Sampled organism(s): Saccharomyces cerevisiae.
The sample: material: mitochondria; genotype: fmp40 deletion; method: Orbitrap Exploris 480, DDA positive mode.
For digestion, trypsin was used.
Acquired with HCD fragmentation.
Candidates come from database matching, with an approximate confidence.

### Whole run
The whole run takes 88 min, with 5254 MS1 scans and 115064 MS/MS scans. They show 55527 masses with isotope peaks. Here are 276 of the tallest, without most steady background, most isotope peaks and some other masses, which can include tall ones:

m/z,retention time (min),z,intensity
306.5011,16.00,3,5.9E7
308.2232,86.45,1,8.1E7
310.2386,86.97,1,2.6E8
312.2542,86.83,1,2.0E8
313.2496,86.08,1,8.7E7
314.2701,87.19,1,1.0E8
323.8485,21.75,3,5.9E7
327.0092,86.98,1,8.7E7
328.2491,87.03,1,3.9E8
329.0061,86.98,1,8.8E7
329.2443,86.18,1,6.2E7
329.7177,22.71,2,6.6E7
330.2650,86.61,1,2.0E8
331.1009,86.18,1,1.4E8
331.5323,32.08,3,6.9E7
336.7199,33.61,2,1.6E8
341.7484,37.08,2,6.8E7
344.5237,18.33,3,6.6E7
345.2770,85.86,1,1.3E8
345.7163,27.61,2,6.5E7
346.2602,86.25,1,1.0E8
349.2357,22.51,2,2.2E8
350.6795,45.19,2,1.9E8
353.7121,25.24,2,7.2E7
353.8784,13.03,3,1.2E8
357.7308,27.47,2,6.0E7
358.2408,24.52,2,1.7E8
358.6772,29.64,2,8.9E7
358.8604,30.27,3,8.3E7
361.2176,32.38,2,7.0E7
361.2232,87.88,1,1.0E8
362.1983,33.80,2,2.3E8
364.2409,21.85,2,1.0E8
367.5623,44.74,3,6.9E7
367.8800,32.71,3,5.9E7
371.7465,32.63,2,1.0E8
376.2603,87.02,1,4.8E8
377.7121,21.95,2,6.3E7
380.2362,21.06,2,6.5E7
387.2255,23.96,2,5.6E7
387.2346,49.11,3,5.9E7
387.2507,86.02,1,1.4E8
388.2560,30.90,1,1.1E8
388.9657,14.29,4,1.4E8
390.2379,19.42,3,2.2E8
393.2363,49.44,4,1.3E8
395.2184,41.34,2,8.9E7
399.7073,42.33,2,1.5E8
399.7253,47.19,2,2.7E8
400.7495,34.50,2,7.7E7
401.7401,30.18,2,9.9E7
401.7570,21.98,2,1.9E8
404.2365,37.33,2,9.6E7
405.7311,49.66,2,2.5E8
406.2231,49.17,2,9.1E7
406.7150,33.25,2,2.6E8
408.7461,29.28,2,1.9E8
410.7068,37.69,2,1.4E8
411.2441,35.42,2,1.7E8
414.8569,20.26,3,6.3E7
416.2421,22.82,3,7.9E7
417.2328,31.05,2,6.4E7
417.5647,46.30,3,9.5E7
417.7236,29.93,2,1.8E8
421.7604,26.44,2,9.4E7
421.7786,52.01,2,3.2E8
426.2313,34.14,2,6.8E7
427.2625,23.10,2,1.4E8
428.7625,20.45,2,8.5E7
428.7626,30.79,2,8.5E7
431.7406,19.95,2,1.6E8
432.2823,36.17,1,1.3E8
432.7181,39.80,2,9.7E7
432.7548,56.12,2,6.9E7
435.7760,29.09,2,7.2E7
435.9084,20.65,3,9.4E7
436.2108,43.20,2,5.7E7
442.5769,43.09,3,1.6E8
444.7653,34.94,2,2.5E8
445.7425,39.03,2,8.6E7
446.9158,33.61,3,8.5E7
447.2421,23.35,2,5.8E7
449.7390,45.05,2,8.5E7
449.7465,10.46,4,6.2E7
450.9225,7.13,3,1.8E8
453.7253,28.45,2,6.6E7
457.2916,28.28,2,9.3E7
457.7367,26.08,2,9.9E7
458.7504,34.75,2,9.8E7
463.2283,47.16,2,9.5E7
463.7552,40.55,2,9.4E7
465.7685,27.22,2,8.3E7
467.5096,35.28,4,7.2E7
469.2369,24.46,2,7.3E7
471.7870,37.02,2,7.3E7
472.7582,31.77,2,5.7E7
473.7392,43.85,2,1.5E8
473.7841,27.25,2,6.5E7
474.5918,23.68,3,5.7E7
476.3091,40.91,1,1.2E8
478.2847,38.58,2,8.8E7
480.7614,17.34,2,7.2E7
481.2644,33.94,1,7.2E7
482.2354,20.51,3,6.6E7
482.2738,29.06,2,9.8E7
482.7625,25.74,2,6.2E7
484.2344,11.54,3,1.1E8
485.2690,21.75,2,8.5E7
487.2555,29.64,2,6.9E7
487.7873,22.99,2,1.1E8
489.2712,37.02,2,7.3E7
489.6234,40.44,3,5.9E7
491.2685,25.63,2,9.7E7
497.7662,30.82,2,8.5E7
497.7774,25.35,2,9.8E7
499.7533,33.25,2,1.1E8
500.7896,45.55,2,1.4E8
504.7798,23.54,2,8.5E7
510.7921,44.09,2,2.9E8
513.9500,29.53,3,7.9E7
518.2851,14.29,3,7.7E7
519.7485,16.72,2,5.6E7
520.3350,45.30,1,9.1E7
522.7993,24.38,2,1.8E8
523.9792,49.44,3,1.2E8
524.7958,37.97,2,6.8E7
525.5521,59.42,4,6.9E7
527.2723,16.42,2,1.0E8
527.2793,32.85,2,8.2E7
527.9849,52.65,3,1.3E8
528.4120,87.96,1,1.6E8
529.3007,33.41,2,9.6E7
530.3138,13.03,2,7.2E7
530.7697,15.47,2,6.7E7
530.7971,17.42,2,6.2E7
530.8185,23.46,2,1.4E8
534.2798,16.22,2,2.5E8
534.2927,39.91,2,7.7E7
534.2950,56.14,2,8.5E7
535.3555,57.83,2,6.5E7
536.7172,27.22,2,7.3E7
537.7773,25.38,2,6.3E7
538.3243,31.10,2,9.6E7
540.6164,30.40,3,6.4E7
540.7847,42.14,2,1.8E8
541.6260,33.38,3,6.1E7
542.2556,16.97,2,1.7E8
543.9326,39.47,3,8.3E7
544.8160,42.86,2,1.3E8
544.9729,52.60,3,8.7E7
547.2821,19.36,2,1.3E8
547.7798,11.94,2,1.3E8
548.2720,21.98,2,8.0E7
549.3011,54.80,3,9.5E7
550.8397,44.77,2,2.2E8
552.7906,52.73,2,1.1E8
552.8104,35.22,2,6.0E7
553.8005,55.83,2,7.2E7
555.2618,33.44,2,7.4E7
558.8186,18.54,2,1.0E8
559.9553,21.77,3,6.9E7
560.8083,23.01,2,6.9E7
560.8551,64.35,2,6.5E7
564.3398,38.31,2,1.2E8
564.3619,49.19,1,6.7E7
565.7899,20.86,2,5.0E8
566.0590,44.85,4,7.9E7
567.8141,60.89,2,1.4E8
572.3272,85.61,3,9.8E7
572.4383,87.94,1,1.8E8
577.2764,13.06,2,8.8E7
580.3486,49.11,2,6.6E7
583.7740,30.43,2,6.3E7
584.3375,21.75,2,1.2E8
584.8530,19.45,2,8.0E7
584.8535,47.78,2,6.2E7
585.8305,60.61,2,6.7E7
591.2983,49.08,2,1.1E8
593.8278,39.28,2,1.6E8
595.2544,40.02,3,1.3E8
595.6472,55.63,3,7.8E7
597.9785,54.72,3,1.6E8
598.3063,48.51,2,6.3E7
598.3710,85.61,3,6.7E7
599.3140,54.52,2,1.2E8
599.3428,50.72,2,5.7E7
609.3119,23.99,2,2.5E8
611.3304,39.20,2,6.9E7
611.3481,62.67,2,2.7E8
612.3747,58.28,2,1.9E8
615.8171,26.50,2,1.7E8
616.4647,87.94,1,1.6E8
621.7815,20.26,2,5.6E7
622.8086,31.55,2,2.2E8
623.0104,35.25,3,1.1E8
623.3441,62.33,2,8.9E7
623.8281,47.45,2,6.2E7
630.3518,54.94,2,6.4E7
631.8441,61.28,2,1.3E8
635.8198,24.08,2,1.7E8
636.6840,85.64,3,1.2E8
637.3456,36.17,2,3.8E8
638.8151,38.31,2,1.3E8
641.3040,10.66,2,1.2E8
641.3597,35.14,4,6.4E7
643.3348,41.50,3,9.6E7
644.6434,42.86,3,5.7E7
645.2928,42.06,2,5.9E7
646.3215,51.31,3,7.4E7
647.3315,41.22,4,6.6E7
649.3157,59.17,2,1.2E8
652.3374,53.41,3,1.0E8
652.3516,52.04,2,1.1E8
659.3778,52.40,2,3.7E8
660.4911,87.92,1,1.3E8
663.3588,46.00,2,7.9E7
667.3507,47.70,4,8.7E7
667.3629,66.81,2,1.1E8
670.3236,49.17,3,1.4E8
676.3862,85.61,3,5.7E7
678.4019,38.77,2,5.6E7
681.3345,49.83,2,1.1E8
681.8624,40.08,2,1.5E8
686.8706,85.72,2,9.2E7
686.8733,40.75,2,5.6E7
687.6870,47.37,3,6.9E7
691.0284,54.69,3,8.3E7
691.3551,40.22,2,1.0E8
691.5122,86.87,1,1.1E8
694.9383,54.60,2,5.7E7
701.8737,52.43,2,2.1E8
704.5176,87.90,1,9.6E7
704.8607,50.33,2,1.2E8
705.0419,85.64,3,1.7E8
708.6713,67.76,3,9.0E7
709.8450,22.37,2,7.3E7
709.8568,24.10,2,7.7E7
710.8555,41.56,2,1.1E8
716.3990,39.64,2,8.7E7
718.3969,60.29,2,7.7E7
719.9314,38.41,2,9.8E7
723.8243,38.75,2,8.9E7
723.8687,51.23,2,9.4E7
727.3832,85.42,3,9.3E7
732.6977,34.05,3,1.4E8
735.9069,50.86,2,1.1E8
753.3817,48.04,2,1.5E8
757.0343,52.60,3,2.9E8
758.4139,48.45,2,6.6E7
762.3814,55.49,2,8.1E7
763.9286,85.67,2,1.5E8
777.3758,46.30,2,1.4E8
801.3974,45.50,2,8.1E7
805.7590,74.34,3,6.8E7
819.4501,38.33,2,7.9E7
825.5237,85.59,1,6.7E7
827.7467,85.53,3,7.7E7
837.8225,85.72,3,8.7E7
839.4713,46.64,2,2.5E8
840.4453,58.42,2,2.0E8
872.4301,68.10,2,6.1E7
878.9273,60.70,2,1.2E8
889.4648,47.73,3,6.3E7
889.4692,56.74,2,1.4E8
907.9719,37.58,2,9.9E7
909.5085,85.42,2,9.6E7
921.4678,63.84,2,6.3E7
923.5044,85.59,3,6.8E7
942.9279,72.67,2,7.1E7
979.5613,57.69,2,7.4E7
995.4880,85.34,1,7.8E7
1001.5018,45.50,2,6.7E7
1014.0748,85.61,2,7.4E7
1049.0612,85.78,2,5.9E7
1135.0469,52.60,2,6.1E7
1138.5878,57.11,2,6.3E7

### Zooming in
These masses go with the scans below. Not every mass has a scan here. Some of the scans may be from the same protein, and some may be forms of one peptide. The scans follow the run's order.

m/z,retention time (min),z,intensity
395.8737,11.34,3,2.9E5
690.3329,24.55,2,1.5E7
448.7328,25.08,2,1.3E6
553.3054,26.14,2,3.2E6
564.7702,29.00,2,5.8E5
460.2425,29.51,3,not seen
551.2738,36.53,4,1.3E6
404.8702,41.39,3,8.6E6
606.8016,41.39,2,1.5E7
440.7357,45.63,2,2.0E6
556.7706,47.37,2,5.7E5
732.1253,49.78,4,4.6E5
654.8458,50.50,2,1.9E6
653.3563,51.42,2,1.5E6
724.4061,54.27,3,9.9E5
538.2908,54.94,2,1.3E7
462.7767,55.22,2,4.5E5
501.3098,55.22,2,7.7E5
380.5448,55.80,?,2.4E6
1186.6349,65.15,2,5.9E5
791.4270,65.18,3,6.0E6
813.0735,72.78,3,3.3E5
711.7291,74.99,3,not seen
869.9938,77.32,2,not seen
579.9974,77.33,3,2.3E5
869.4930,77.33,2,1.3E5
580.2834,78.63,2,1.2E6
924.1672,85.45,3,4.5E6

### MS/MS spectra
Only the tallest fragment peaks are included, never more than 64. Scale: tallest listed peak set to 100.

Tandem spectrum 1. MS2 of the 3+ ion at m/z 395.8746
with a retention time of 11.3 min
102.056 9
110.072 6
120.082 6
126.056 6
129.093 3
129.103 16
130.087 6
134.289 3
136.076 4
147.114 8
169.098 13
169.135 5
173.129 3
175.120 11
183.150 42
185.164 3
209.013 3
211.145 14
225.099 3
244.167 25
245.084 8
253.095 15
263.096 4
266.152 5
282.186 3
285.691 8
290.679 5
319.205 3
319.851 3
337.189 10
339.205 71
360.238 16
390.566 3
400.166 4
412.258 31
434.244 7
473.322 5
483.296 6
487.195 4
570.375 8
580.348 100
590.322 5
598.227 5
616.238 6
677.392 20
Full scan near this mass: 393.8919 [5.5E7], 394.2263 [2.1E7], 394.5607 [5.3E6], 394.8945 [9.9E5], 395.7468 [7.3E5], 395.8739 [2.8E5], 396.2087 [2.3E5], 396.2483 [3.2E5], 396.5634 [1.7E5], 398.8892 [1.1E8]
Match: DHFSEPLGKR
Probability: 99%
From: Mitochondrial GTP/GDP carrier protein 1 (GGC1, P38988)
Labelled peaks:
102.056 immonium E
110.072 immonium H
120.082 immonium F
175.120 y1
225.099 a2
253.095 b2
285.691 y5++
360.238 y3
400.166 b3
473.322 y4
487.195 b4
570.375 y5
598.227 b5-H2O
616.238 b5

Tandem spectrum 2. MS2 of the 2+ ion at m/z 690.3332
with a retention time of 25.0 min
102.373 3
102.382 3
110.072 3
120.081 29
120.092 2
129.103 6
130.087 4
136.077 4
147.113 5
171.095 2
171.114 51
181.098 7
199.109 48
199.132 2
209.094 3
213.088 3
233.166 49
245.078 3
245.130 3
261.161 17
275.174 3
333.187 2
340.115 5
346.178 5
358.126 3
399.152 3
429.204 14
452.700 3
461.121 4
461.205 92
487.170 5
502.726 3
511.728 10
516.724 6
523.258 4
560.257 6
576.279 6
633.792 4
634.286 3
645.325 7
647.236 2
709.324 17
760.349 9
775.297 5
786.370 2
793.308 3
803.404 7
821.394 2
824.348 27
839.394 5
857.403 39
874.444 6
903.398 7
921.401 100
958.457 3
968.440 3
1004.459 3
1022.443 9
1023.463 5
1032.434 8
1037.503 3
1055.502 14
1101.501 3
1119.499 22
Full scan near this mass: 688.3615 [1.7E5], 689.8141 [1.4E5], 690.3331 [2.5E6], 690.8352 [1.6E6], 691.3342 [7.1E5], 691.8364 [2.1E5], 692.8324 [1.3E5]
Match: IFPTPN(deam)GEM(ox)TQK
Probability: 99%
From: Mitochondrial 2-oxodicarboxylate carrier 1 (ODC1, Q03028)
Labelled peaks:
120.081 immonium F
129.103 y1-H2O
130.087 y1-NH3
147.113 y1
171.114 internal PT-CO
181.098 internal PT-H2O
199.109 internal PT
213.088 internal PN(deam)
233.166 a2
245.130 internal FP
261.161 b2
275.174 y2
346.178 internal FPT
399.152 internal PN(deam)GE
429.204 y8-CH4SO++
461.205 y8++
502.726 y9-H2O++
511.728 y9++
523.258 y4
560.257 y10++
633.792 y11++
634.286 y5-H2O
645.325 y6-CH4SO
647.236 internal PN(deam)GEM(ox)T
709.324 y6
760.349 y7-CH4SO
824.348 y7
839.394 b8-H2O
857.403 b8
903.398 y8-H2O
921.401 y8
958.457 y9-CH4SO
1022.443 y9
1055.502 y10-CH4SO
1101.501 y10-H2O
1119.499 y10

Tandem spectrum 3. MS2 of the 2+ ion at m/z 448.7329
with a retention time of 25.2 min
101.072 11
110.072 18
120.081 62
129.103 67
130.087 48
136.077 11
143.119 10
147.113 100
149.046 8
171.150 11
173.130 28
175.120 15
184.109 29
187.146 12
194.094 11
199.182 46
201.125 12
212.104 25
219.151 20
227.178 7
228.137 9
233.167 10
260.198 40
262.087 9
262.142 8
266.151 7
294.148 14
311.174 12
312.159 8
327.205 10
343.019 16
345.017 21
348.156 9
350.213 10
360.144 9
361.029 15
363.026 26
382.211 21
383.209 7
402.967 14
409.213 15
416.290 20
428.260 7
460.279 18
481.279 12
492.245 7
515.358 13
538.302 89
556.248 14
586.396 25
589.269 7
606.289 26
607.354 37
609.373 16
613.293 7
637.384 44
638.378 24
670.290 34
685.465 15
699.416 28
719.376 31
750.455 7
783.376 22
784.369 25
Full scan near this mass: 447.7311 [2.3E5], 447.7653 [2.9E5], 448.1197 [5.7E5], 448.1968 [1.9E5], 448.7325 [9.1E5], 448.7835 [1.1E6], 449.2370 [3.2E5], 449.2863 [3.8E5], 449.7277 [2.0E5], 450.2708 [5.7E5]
Match: LINM(ox)DFK
Probability: 98%
From: Uncharacterized protein YGR266W (YGR266W, P53326)
Labelled peaks:
120.081 immonium F
129.103 y1-H2O
130.087 y1-NH3
147.113 y1
199.182 a2
227.178 b2
409.213 y3
556.248 y4
606.289 y5-CH4SO
670.290 y5
719.376 y6-CH4SO
783.376 y6

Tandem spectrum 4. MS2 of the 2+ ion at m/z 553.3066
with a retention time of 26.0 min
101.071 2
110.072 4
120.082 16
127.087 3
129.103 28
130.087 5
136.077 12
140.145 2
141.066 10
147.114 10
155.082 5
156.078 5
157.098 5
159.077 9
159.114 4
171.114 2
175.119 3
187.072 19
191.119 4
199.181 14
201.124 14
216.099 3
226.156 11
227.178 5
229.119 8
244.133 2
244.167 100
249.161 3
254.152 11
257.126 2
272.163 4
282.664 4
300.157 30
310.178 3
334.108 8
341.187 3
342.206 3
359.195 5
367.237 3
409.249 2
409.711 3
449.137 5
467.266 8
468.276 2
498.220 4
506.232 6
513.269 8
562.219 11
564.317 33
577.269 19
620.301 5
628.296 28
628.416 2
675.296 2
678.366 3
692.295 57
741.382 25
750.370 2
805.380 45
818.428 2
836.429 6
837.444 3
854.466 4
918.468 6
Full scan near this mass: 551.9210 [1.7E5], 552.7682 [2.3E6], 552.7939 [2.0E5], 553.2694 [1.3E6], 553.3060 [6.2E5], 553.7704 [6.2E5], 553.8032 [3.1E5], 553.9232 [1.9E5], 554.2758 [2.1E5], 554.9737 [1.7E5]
Match: GVIGTNPPITH
Probability: 99%
From: Mitochondrial pyruvate carrier 3 (MPC3, P53311)
Labelled peaks:
110.072 immonium H
129.103 a2
156.078 y1
157.098 b2
257.126 y2
282.664 y5++
409.711 y8-H2O++
467.266 y4
564.317 y5
678.366 y6
818.428 y8-H2O
836.429 y8
Looks chimeric with: ADILDAM(ox)DPK (2+, m/z 552.77): y1 147.114, b2 187.072, y2 244.167, b3 300.157, y3 359.195, y4 506.232, y5 577.269, y6 692.295, y7 805.380, y8 918.468

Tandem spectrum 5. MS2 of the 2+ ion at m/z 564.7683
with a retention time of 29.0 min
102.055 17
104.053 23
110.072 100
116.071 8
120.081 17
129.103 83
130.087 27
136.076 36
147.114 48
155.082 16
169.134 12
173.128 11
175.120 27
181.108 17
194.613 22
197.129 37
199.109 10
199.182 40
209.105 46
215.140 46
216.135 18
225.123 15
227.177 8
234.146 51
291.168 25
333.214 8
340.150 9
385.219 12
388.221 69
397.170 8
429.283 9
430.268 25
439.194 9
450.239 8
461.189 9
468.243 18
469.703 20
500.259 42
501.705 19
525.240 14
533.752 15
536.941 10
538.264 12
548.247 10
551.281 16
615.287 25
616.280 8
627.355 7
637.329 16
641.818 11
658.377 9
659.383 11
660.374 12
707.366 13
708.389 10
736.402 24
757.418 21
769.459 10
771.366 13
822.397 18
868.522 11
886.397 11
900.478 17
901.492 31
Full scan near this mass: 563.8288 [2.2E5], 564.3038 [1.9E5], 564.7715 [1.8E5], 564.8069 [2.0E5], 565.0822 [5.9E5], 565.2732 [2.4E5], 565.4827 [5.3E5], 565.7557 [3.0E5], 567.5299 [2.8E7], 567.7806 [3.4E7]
Match: ELDGVM(ox)SSFK
Probability: 98%
From: Phosphatidate cytidylyltransferase, mitochondrial (TAM41, P53230)
Labelled peaks:
102.055 a1
104.053 immonium M
120.081 immonium F
129.103 y1-H2O
130.087 y1-NH3
147.114 y1
215.140 a2
225.123 b2-H2O
340.150 b3-H2O
397.170 b4-H2O
450.239 y4-H2O
468.243 y4
551.281 y5-CH4SO
615.287 y5
771.366 y7
822.397 y8-CH4SO
886.397 y8

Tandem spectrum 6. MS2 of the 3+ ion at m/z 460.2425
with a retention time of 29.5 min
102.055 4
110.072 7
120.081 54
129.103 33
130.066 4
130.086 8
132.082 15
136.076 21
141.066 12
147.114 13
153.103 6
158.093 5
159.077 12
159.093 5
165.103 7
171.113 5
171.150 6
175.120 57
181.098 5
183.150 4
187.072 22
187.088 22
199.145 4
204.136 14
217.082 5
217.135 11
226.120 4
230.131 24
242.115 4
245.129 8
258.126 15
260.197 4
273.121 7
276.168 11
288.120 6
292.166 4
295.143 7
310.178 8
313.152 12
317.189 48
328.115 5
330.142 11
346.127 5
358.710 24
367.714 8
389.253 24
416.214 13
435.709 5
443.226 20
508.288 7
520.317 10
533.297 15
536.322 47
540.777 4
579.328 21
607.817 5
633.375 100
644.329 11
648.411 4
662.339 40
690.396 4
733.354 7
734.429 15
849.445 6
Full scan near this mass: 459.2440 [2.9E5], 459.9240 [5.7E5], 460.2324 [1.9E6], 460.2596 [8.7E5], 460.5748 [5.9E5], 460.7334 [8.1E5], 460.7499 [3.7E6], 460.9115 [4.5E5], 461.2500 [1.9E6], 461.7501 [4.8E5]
Match: FQEYYKPIYK
Probability: 90%
From: Phosphatidate cytidylyltransferase, mitochondrial (TAM41, P53230)
Labelled peaks:
102.055 immonium E
120.081 immonium F
129.103 y1-H2O
130.086 y1-NH3
136.076 immonium Y
147.114 y1
258.126 b2-H2O
292.166 y2-H2O
310.178 y2
520.317 y4
607.817 y9-NH3++
648.411 y5
Looks chimeric with: ADTPFITR (2+, m/z 460.75): y1 175.120, b2 187.072, y2 276.168, b3 288.120, y3 389.253, y4 536.322, y5 633.375, y7 849.445

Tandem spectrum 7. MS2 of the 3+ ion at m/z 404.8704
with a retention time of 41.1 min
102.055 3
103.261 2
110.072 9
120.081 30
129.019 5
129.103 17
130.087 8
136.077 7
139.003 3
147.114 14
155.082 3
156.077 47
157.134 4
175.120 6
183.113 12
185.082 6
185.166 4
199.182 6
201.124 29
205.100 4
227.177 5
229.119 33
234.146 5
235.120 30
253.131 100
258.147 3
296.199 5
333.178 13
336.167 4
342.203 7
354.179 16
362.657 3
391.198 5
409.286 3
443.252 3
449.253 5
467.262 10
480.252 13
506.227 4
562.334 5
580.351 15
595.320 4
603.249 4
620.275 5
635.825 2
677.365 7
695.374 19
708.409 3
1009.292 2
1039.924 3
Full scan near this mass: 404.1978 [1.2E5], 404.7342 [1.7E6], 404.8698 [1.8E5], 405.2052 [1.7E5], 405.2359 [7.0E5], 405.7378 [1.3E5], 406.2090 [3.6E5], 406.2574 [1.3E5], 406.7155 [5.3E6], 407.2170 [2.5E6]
Match: KDFDNLFGEK
Probability: 99%
From: Mitochondrial GTP/GDP carrier protein 1 (GGC1, P38988)
Labelled peaks:
102.055 immonium E
120.081 immonium F
129.103 y1-H2O
130.087 y1-NH3
147.114 y1
258.147 y2-H2O
333.178 y3
391.198 b3
480.252 y4
506.227 b4
603.249 b5-NH3
620.275 b5

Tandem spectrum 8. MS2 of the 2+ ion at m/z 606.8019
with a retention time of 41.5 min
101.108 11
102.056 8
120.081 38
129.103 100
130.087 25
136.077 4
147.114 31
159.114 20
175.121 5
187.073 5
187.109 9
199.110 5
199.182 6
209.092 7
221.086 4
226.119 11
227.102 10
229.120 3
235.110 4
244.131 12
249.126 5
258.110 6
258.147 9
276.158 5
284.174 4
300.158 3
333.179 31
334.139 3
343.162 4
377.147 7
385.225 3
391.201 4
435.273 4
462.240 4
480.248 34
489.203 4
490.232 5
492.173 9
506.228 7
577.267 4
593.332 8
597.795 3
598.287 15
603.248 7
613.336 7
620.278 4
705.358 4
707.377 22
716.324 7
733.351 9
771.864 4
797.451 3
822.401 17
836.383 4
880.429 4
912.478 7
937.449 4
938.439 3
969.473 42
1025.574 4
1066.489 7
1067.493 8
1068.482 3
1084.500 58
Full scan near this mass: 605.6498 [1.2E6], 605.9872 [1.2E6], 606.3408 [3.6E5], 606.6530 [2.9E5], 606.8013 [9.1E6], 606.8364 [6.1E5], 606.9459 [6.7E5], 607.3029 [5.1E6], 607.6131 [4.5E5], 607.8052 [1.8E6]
Same neutral mass as scan 7, at another charge and at about the same time. Recurring here: scan 7's b3, b4, b5, y1, y3 and y4.
Match: KDFDNLFGEK
Probability: 99%
From: Mitochondrial GTP/GDP carrier protein 1 (GGC1, P38988)
Labelled peaks:
101.108 a1
102.056 immonium E
120.081 immonium F
129.103 y1-H2O
130.087 y1-NH3
147.114 y1
187.073 internal GE
226.119 b2-H2O
227.102 b2-NH3
244.131 b2
258.147 y2-H2O
276.158 y2
333.179 y3
334.139 internal FGE
343.162 internal DNL
377.147 internal FDN
391.201 b3
462.240 y4-H2O
480.248 y4
489.203 b4-NH3
490.232 internal FDNL
492.173 internal DFDN
506.228 b4
593.332 y5
597.795 prec-H2O++
598.287 prec-NH3++
603.248 b5-NH3
620.278 b5
705.358 a6
707.377 y6
716.324 b6-NH3
733.351 b6
822.401 y7
880.429 b7
937.449 b8
969.473 y8
1066.489 b9
1067.493 b9 isotope
1084.500 y9

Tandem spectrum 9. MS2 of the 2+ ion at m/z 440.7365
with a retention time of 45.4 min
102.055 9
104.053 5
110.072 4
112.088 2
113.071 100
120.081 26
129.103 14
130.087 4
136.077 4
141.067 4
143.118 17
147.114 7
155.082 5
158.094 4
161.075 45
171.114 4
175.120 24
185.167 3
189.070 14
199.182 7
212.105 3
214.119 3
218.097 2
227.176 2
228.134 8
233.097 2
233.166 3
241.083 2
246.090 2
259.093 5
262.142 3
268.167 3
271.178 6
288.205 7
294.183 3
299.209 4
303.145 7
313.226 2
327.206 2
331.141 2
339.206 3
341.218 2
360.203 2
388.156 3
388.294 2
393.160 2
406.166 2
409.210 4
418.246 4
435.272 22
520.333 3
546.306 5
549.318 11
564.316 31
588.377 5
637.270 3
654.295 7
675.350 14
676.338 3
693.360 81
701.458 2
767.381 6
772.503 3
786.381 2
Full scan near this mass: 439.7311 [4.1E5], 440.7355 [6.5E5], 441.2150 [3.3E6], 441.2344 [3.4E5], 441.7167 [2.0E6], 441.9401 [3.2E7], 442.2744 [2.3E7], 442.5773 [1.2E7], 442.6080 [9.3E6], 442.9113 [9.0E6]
Relative to scan 3, this peptide measures about 15.99 Da lighter. Shared peaks include scan 3's b2, y1 and y3. Shifted by that mass: that scan's y5 to 654.295, y6 to 767.381.
Match: LINMDFK
Probability: 90%
Could also be: VSEEFLR as its M+1 isotope, probability 5%
More than one peptide fits the precursor and some of the fragments.
From: Uncharacterized protein YGR266W (YGR266W, P53326)
Labelled peaks (first sequence):
104.053 immonium M
120.081 immonium F
129.103 y1-H2O
130.087 y1-NH3
147.114 y1
199.182 a2
227.176 b2
294.183 y2
313.226 a3
341.218 b3
409.210 y3
637.270 y5-NH3
654.295 y5
767.381 y6

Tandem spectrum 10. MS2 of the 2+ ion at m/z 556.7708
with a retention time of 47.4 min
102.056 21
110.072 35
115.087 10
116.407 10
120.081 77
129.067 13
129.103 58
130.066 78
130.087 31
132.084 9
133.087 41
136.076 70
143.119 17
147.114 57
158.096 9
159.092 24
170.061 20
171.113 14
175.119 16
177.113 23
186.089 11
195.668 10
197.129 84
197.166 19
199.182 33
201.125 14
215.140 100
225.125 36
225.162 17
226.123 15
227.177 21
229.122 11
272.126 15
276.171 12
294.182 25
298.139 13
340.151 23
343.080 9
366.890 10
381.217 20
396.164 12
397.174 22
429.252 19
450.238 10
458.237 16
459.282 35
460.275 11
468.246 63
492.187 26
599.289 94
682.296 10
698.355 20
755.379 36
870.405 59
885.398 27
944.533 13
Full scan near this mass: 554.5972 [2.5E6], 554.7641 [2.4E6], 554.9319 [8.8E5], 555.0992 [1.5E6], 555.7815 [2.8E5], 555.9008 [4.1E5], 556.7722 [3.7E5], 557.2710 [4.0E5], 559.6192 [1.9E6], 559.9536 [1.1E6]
Relative to scan 5, the neutral mass is about 15.99 Da lighter. Shared peaks include scan 5's y1 and y4. Shifted by that mass: scan 5's y5 to 599.289, y7 to 755.379, y8 to 870.405.
Match: ELDGVMSSFK
Probability: 99%
From: Phosphatidate cytidylyltransferase, mitochondrial (TAM41, P53230)
Labelled peaks:
102.056 a1
120.081 immonium F
129.103 y1-H2O
130.087 y1-NH3
147.114 y1
215.140 a2
225.125 b2-H2O
272.126 internal DGV
276.171 y2-H2O
294.182 y2
340.151 b3-H2O
381.217 y3
397.174 b4-H2O
450.238 y4-H2O
468.246 y4
599.289 y5
698.355 y6
755.379 y7
870.405 y8

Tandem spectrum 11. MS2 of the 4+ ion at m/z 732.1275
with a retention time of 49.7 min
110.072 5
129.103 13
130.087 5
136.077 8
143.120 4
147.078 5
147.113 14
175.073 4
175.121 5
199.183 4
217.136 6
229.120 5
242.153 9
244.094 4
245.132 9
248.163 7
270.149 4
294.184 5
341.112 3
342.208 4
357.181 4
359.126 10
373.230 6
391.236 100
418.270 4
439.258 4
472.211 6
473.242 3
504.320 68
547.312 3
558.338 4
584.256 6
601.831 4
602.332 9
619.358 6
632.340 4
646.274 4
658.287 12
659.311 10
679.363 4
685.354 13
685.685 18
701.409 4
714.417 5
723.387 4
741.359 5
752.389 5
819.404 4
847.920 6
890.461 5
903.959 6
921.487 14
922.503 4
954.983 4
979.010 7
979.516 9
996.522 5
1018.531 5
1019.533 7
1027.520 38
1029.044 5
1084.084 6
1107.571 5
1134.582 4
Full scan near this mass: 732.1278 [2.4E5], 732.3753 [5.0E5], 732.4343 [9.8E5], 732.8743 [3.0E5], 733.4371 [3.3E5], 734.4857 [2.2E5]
Match: SSIDDAGIIPDGTINERPNHYIEGITK
Probability: 90%
From: Phosphatidate cytidylyltransferase, mitochondrial (TAM41, P53230)
Labelled peaks:
110.072 immonium H
129.103 y1-H2O
130.087 y1-NH3
136.077 immonium Y
147.078 a2
147.113 y1
175.073 b2
242.153 internal AGI
244.094 internal DAG
248.163 y2
270.149 b3-H2O
357.181 internal INE
359.126 internal DDAG
418.270 y4
439.258 internal IIPD
547.312 y5
646.274 b7
685.354 y18+++
685.685 y18+++ isotope
921.487 y16++
979.010 y17++
979.516 y17++ isotope
1018.531 y18-H2O++
1027.520 y18++

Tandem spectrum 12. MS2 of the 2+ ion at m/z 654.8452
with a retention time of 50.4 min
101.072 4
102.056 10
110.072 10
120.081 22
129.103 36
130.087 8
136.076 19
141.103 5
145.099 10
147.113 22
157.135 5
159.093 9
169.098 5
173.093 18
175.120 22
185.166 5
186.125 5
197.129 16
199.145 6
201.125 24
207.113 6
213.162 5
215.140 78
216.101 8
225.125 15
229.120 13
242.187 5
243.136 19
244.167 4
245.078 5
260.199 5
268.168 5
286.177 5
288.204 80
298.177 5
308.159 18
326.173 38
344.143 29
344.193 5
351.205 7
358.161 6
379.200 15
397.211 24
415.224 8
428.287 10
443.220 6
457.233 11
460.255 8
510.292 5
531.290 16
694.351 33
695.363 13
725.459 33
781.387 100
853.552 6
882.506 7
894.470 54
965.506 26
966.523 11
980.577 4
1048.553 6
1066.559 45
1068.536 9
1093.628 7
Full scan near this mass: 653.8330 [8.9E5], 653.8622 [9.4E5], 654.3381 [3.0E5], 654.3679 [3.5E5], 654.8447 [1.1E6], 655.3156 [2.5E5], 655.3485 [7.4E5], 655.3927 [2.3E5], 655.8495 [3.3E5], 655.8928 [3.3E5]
Match: EITALSYAGDIR
Probability: 99%
From: Phosphatidate cytidylyltransferase, mitochondrial (TAM41, P53230)
Labelled peaks:
102.056 a1
136.076 immonium Y
145.099 internal TA-CO
173.093 internal TA
175.120 y1
201.125 internal LS
215.140 a2
225.125 b2-H2O
229.120 internal DI
243.136 b2
268.168 internal ITA-H2O
286.177 internal ITA
288.204 y2
326.173 b3-H2O
397.211 b4-H2O
415.224 b4
443.220 y4-NH3
460.255 y4
510.292 b5-H2O
531.290 y5
694.351 y6
781.387 y7
894.470 y8
965.506 y9
1048.553 y10-H2O
1066.559 y10

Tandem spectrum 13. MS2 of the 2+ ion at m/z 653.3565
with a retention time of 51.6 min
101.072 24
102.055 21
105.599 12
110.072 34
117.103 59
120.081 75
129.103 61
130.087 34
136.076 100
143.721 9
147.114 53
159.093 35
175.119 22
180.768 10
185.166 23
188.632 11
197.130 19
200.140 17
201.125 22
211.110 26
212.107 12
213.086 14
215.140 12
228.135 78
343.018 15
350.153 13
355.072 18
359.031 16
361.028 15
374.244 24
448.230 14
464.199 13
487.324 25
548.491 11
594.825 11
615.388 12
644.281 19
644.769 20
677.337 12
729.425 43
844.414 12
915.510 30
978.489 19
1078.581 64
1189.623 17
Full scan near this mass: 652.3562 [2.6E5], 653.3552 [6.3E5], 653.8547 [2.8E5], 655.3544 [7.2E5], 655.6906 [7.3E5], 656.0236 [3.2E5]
Match: VQYWNQLNLK
Probability: 99%
From: Phosphatidate cytidylyltransferase, mitochondrial (TAM41, P53230)
Labelled peaks:
101.072 immonium Q
129.103 y1-H2O
130.087 y1-NH3
136.076 immonium Y
147.114 y1
159.093 immonium W
200.140 a2
211.110 b2-NH3
228.135 b2
350.153 internal YW
374.244 y3
464.199 internal YWN
487.324 y4
615.388 y5
729.425 y6
915.510 y7
1078.581 y8
1189.623 y9-NH3

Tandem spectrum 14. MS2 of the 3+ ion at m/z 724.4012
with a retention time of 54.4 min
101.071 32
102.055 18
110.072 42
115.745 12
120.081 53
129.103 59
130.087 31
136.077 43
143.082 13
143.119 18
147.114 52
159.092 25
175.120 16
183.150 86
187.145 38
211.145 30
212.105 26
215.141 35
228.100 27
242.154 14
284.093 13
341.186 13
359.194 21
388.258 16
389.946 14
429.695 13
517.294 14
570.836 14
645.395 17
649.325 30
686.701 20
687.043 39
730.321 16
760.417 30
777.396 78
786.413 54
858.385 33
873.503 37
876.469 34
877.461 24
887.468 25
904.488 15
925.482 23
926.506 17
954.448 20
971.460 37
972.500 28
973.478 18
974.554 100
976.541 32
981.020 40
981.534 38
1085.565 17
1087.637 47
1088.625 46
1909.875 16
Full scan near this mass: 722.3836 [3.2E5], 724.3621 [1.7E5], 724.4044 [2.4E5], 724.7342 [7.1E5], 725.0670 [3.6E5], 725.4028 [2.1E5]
Match: LPPNYGSNQLITIDKELQK
Probability: 99%
From: Phosphatidate cytidylyltransferase, mitochondrial (TAM41, P53230)
Labelled peaks:
101.071 immonium Q
102.055 immonium E
129.103 y1-H2O
130.087 y1-NH3
136.077 immonium Y
147.114 y1
183.150 a2
211.145 b2
388.258 y3
517.294 y4
645.395 y5
686.701 y18+++
760.417 y6
873.503 y7
954.448 b9-NH3
971.460 b9
972.500 y17-NH3++
974.554 y8
981.020 y17++
1087.637 y9

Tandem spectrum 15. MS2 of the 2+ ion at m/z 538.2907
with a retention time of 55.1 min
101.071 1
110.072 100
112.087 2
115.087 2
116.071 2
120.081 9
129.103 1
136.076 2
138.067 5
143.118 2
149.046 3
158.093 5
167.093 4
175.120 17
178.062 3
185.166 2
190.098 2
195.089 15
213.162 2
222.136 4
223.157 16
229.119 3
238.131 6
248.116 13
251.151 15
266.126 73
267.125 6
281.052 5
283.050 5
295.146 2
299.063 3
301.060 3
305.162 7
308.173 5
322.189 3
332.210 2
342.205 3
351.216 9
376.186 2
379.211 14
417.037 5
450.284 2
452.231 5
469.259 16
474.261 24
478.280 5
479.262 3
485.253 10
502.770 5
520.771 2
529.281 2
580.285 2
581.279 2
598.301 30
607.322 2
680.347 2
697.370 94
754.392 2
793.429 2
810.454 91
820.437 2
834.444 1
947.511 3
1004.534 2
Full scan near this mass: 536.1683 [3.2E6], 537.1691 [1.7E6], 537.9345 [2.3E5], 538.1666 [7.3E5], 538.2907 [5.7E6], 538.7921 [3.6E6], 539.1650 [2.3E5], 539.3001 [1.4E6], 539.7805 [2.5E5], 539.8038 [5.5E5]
Match: unassigned

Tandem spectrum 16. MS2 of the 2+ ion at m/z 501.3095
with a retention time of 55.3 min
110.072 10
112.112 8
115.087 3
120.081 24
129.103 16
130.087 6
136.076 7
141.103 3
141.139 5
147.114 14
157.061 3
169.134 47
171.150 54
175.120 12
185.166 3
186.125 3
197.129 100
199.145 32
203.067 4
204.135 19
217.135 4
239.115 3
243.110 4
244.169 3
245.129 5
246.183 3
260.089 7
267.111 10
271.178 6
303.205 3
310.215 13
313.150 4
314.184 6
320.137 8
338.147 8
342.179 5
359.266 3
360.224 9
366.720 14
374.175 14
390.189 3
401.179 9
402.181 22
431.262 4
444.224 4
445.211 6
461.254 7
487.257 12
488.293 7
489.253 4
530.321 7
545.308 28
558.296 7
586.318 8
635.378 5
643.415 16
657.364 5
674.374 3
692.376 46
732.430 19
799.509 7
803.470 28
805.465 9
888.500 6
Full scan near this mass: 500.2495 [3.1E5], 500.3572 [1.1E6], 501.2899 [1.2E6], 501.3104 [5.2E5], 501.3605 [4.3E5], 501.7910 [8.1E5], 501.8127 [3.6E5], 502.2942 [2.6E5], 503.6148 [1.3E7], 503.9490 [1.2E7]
Match: VVAPFELVK
Probability: 99%
From: Mitochondrial 2-oxodicarboxylate carrier 1 (ODC1, Q03028)
Labelled peaks:
120.081 immonium F
129.103 y1-H2O
130.087 y1-NH3
147.114 y1
171.150 a2
199.145 b2
246.183 y2
359.266 y3
366.720 y6++
374.175 internal PFE
445.211 internal APFE
487.257 internal PFEL
635.378 y5
732.430 y6
803.470 y7

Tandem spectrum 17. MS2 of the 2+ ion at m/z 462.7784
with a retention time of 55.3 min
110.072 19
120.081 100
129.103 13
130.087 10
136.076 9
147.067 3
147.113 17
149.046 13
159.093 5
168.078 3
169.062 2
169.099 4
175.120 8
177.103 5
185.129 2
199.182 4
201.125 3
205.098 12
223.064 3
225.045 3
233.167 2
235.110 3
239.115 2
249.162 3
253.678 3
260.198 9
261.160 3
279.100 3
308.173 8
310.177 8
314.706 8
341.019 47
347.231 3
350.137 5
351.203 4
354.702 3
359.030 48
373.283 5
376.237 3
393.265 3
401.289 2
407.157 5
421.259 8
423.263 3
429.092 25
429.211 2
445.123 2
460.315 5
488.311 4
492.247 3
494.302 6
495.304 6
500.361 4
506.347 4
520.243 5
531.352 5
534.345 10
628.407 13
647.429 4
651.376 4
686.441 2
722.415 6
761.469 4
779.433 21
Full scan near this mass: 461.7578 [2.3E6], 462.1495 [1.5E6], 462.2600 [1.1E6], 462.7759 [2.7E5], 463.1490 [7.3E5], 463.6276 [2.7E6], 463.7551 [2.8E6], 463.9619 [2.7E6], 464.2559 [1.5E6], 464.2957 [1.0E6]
Match: unassigned

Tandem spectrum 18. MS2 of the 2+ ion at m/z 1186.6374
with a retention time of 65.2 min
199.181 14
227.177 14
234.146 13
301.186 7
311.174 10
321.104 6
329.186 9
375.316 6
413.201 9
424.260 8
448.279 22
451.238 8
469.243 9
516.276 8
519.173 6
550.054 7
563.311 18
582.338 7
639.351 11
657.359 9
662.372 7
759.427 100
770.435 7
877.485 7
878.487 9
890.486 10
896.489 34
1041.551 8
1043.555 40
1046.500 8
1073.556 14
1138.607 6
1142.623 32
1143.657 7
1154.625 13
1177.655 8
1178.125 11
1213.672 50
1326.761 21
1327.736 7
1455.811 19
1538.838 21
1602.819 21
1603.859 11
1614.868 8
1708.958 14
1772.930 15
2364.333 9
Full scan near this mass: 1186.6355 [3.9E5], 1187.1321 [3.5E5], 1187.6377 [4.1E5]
Match: LLGSASAGIM(ox)EIAVFHPVDTISK
Probability: 99%
From: Mitochondrial GTP/GDP carrier protein 1 (GGC1, P38988)
Labelled peaks:
199.181 a2
227.177 b2
234.146 y2
329.186 internal LGSA
424.260 b5-H2O
448.279 y4
563.311 y5
639.351 b8-H2O
657.359 b8
662.372 y6
759.427 y7
770.435 b9
878.487 y8-H2O
896.489 y8
1041.551 y21-CH4SO++
1043.555 y9
1073.556 y21++
1142.623 y10
1178.125 prec-NH3++
1213.672 y11
1326.761 y12
1455.811 y13
1602.819 y14
1772.930 y16

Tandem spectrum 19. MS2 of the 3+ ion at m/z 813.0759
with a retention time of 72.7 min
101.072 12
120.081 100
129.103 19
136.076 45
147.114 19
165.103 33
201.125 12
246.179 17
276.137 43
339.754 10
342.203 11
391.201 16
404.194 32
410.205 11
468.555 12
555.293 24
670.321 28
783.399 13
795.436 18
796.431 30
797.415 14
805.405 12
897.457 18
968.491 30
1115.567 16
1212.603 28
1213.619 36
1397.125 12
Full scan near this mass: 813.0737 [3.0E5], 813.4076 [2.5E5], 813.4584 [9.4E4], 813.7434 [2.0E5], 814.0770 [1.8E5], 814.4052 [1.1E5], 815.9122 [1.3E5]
Match: FQQIGAGVYFNPFANIN(deam)GHDVK
Probability: 98%
From: Phosphatidate cytidylyltransferase, mitochondrial (TAM41, P53230)
Labelled peaks:
101.072 immonium Q
120.081 immonium F
129.103 y1-H2O
136.076 immonium Y
147.114 y1
246.179 y2
276.137 b2
391.201 internal AGVY
404.194 b3
555.293 y5
670.321 y6
783.399 y7
897.457 y8
968.491 y9
1115.567 y10
1212.603 y11

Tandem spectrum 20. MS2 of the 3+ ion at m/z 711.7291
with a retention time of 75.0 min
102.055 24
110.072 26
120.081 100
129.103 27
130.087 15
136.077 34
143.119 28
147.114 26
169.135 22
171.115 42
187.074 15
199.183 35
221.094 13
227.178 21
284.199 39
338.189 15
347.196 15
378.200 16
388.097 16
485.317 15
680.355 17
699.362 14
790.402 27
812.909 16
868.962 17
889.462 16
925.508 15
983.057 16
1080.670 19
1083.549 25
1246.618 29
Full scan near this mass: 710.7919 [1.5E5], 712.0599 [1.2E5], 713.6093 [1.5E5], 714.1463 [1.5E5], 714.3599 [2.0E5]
Match: VAIIIYTLYGHVAATAEAEK
Probability: 99%
From: Protoplast secreted protein 2 (PST2, Q12335)
Labelled peaks:
102.055 immonium E
110.072 immonium H
129.103 y1-H2O
130.087 y1-NH3
136.077 immonium Y
143.119 a2
147.114 y1
171.115 b2
199.183 internal II-CO
221.094 internal YG
227.178 internal II
284.199 b3
347.196 y3
680.355 y13++
790.402 y8
868.962 y16++
889.462 y9
1083.549 y11
1246.618 y12

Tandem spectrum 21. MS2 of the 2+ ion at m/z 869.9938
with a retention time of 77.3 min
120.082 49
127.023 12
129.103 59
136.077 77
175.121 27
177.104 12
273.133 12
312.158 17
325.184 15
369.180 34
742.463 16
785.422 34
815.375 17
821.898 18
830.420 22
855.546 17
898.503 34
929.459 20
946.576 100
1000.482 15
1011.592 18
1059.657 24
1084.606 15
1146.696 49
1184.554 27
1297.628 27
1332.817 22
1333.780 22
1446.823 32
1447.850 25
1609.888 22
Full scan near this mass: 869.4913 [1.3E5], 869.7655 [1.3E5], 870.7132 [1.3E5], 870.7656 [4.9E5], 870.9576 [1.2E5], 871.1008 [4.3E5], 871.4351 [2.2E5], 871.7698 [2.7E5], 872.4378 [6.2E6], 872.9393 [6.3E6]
Match: KYNWSLPSVLLVYR as its M+1 isotope
Probability: 90%
From: Mitochondrial 2-oxodicarboxylate carrier 1 (ODC1, Q03028)
Labelled peaks:
136.077 immonium Y
175.121 y1
946.576 y8
1059.657 y9
1146.696 y10
1446.823 y12
1609.888 y13

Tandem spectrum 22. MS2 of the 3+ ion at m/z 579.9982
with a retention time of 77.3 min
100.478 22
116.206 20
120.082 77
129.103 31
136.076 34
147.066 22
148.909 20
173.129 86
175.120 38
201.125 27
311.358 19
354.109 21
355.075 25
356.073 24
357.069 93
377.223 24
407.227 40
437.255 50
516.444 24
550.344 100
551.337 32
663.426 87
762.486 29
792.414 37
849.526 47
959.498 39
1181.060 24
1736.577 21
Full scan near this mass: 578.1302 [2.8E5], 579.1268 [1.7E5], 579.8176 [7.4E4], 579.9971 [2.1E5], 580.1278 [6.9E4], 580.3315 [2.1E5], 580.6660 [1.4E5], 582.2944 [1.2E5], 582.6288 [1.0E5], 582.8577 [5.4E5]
Match: KYNWSLPSVLLVYR
Probability: 99%
From: Mitochondrial 2-oxodicarboxylate carrier 1 (ODC1, Q03028)
Labelled peaks:
136.076 immonium Y
175.120 y1
437.255 y3
550.344 y4
663.426 y5
762.486 y6
792.414 b6
849.526 y7

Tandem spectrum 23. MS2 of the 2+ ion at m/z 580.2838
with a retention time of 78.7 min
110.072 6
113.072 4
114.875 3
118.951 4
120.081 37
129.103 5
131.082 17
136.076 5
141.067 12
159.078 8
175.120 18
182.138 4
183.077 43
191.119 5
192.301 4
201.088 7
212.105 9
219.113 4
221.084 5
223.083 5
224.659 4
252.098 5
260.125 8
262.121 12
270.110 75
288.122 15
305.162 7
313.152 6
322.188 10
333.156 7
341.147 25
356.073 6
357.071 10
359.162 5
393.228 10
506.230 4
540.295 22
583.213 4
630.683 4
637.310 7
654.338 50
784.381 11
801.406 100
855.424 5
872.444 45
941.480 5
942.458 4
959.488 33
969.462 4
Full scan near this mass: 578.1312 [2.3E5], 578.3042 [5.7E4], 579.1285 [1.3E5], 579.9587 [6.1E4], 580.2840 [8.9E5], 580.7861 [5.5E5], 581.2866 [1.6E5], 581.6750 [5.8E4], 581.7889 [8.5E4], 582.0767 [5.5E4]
Match: (ac)-SASAFNFAFR
Probability: 99%
From: Mitochondrial pyruvate carrier 3 (MPC3, P53311)
Labelled peaks:
120.081 immonium F
131.082 internal AS-CO
141.067 internal AS-H2O
159.078 internal AS
175.120 y1
183.077 b2-H2O
191.119 internal AF-CO
201.088 b2
219.113 internal AF
260.125 a3
262.121 internal FN
270.110 b3-H2O
288.122 b3
305.162 y2-NH3
322.188 y2
333.156 internal AFN
341.147 b4-H2O
359.162 b4
393.228 y3
506.230 b5
540.295 y4
637.310 y5-NH3
654.338 y5
784.381 y6-NH3
801.406 y6
855.424 y7-NH3
872.444 y7
941.480 y8-H2O
942.458 y8-NH3
959.488 y8

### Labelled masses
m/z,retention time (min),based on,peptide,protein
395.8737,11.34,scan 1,DHFSEPLGKR,GGC1
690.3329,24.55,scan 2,IFPTPN(deam)GEM(ox)TQK,ODC1
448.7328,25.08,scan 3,LINM(ox)DFK,YGR266W
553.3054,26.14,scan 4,GVIGTNPPITH,MPC3
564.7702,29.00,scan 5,ELDGVM(ox)SSFK,TAM41
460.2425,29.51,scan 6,FQEYYKPIYK,TAM41
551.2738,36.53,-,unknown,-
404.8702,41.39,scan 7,KDFDNLFGEK,GGC1
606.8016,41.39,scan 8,KDFDNLFGEK,GGC1
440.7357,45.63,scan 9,LINMDFK,YGR266W
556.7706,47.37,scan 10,ELDGVMSSFK,TAM41
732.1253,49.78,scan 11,SSIDDAGIIPDGTINERPNHYIEGITK,TAM41
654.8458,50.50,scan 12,EITALSYAGDIR,TAM41
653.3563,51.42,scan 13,VQYWNQLNLK,TAM41
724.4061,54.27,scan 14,LPPNYGSNQLITIDKELQK,TAM41
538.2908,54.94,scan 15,unknown,-
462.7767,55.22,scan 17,unknown,-
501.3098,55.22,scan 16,VVAPFELVK,ODC1
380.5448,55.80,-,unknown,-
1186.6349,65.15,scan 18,LLGSASAGIM(ox)EIAVFHPVDTISK,GGC1
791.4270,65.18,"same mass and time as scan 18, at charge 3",LLGSASAGIM(ox)EIAVFHPVDTISK,GGC1
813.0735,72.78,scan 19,FQQIGAGVYFNPFANIN(deam)GHDVK,TAM41
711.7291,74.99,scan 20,VAIIIYTLYGHVAATAEAEK,PST2
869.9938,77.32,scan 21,KYNWSLPSVLLVYR as its M+1 isotope,ODC1
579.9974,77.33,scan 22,KYNWSLPSVLLVYR,ODC1
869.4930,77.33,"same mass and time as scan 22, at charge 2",KYNWSLPSVLLVYR,ODC1
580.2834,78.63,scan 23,(ac)-SASAFNFAFR,MPC3
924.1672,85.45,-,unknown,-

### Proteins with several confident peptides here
- Scans 1, 7, 8 and 18: 3 peptides of Mitochondrial GTP/GDP carrier protein 1 (GGC1, P38988). These scans cover residues 14-36, 58-67 and 106-115 of its 300 residues.
- Scans 2, 16, 21 and 22: 3 peptides of Mitochondrial 2-oxodicarboxylate carrier 1 (ODC1, Q03028). These scans cover residues 112-123, 139-147 and 252-265 of its 310 residues.
- Scans 4 and 23: 2 peptides of Mitochondrial pyruvate carrier 3 (MPC3, P53311). These scans cover residues 2-11 and 136-146 of its 146 residues.
- Scans 5, 6, 10, 11, 12, 13, 14 and 19: 7 peptides of Phosphatidate cytidylyltransferase, mitochondrial (TAM41, P53230). These scans cover residues 36-62, 93-121, 187-208, 246-255, 281-292 and 314-323 of its 385 residues.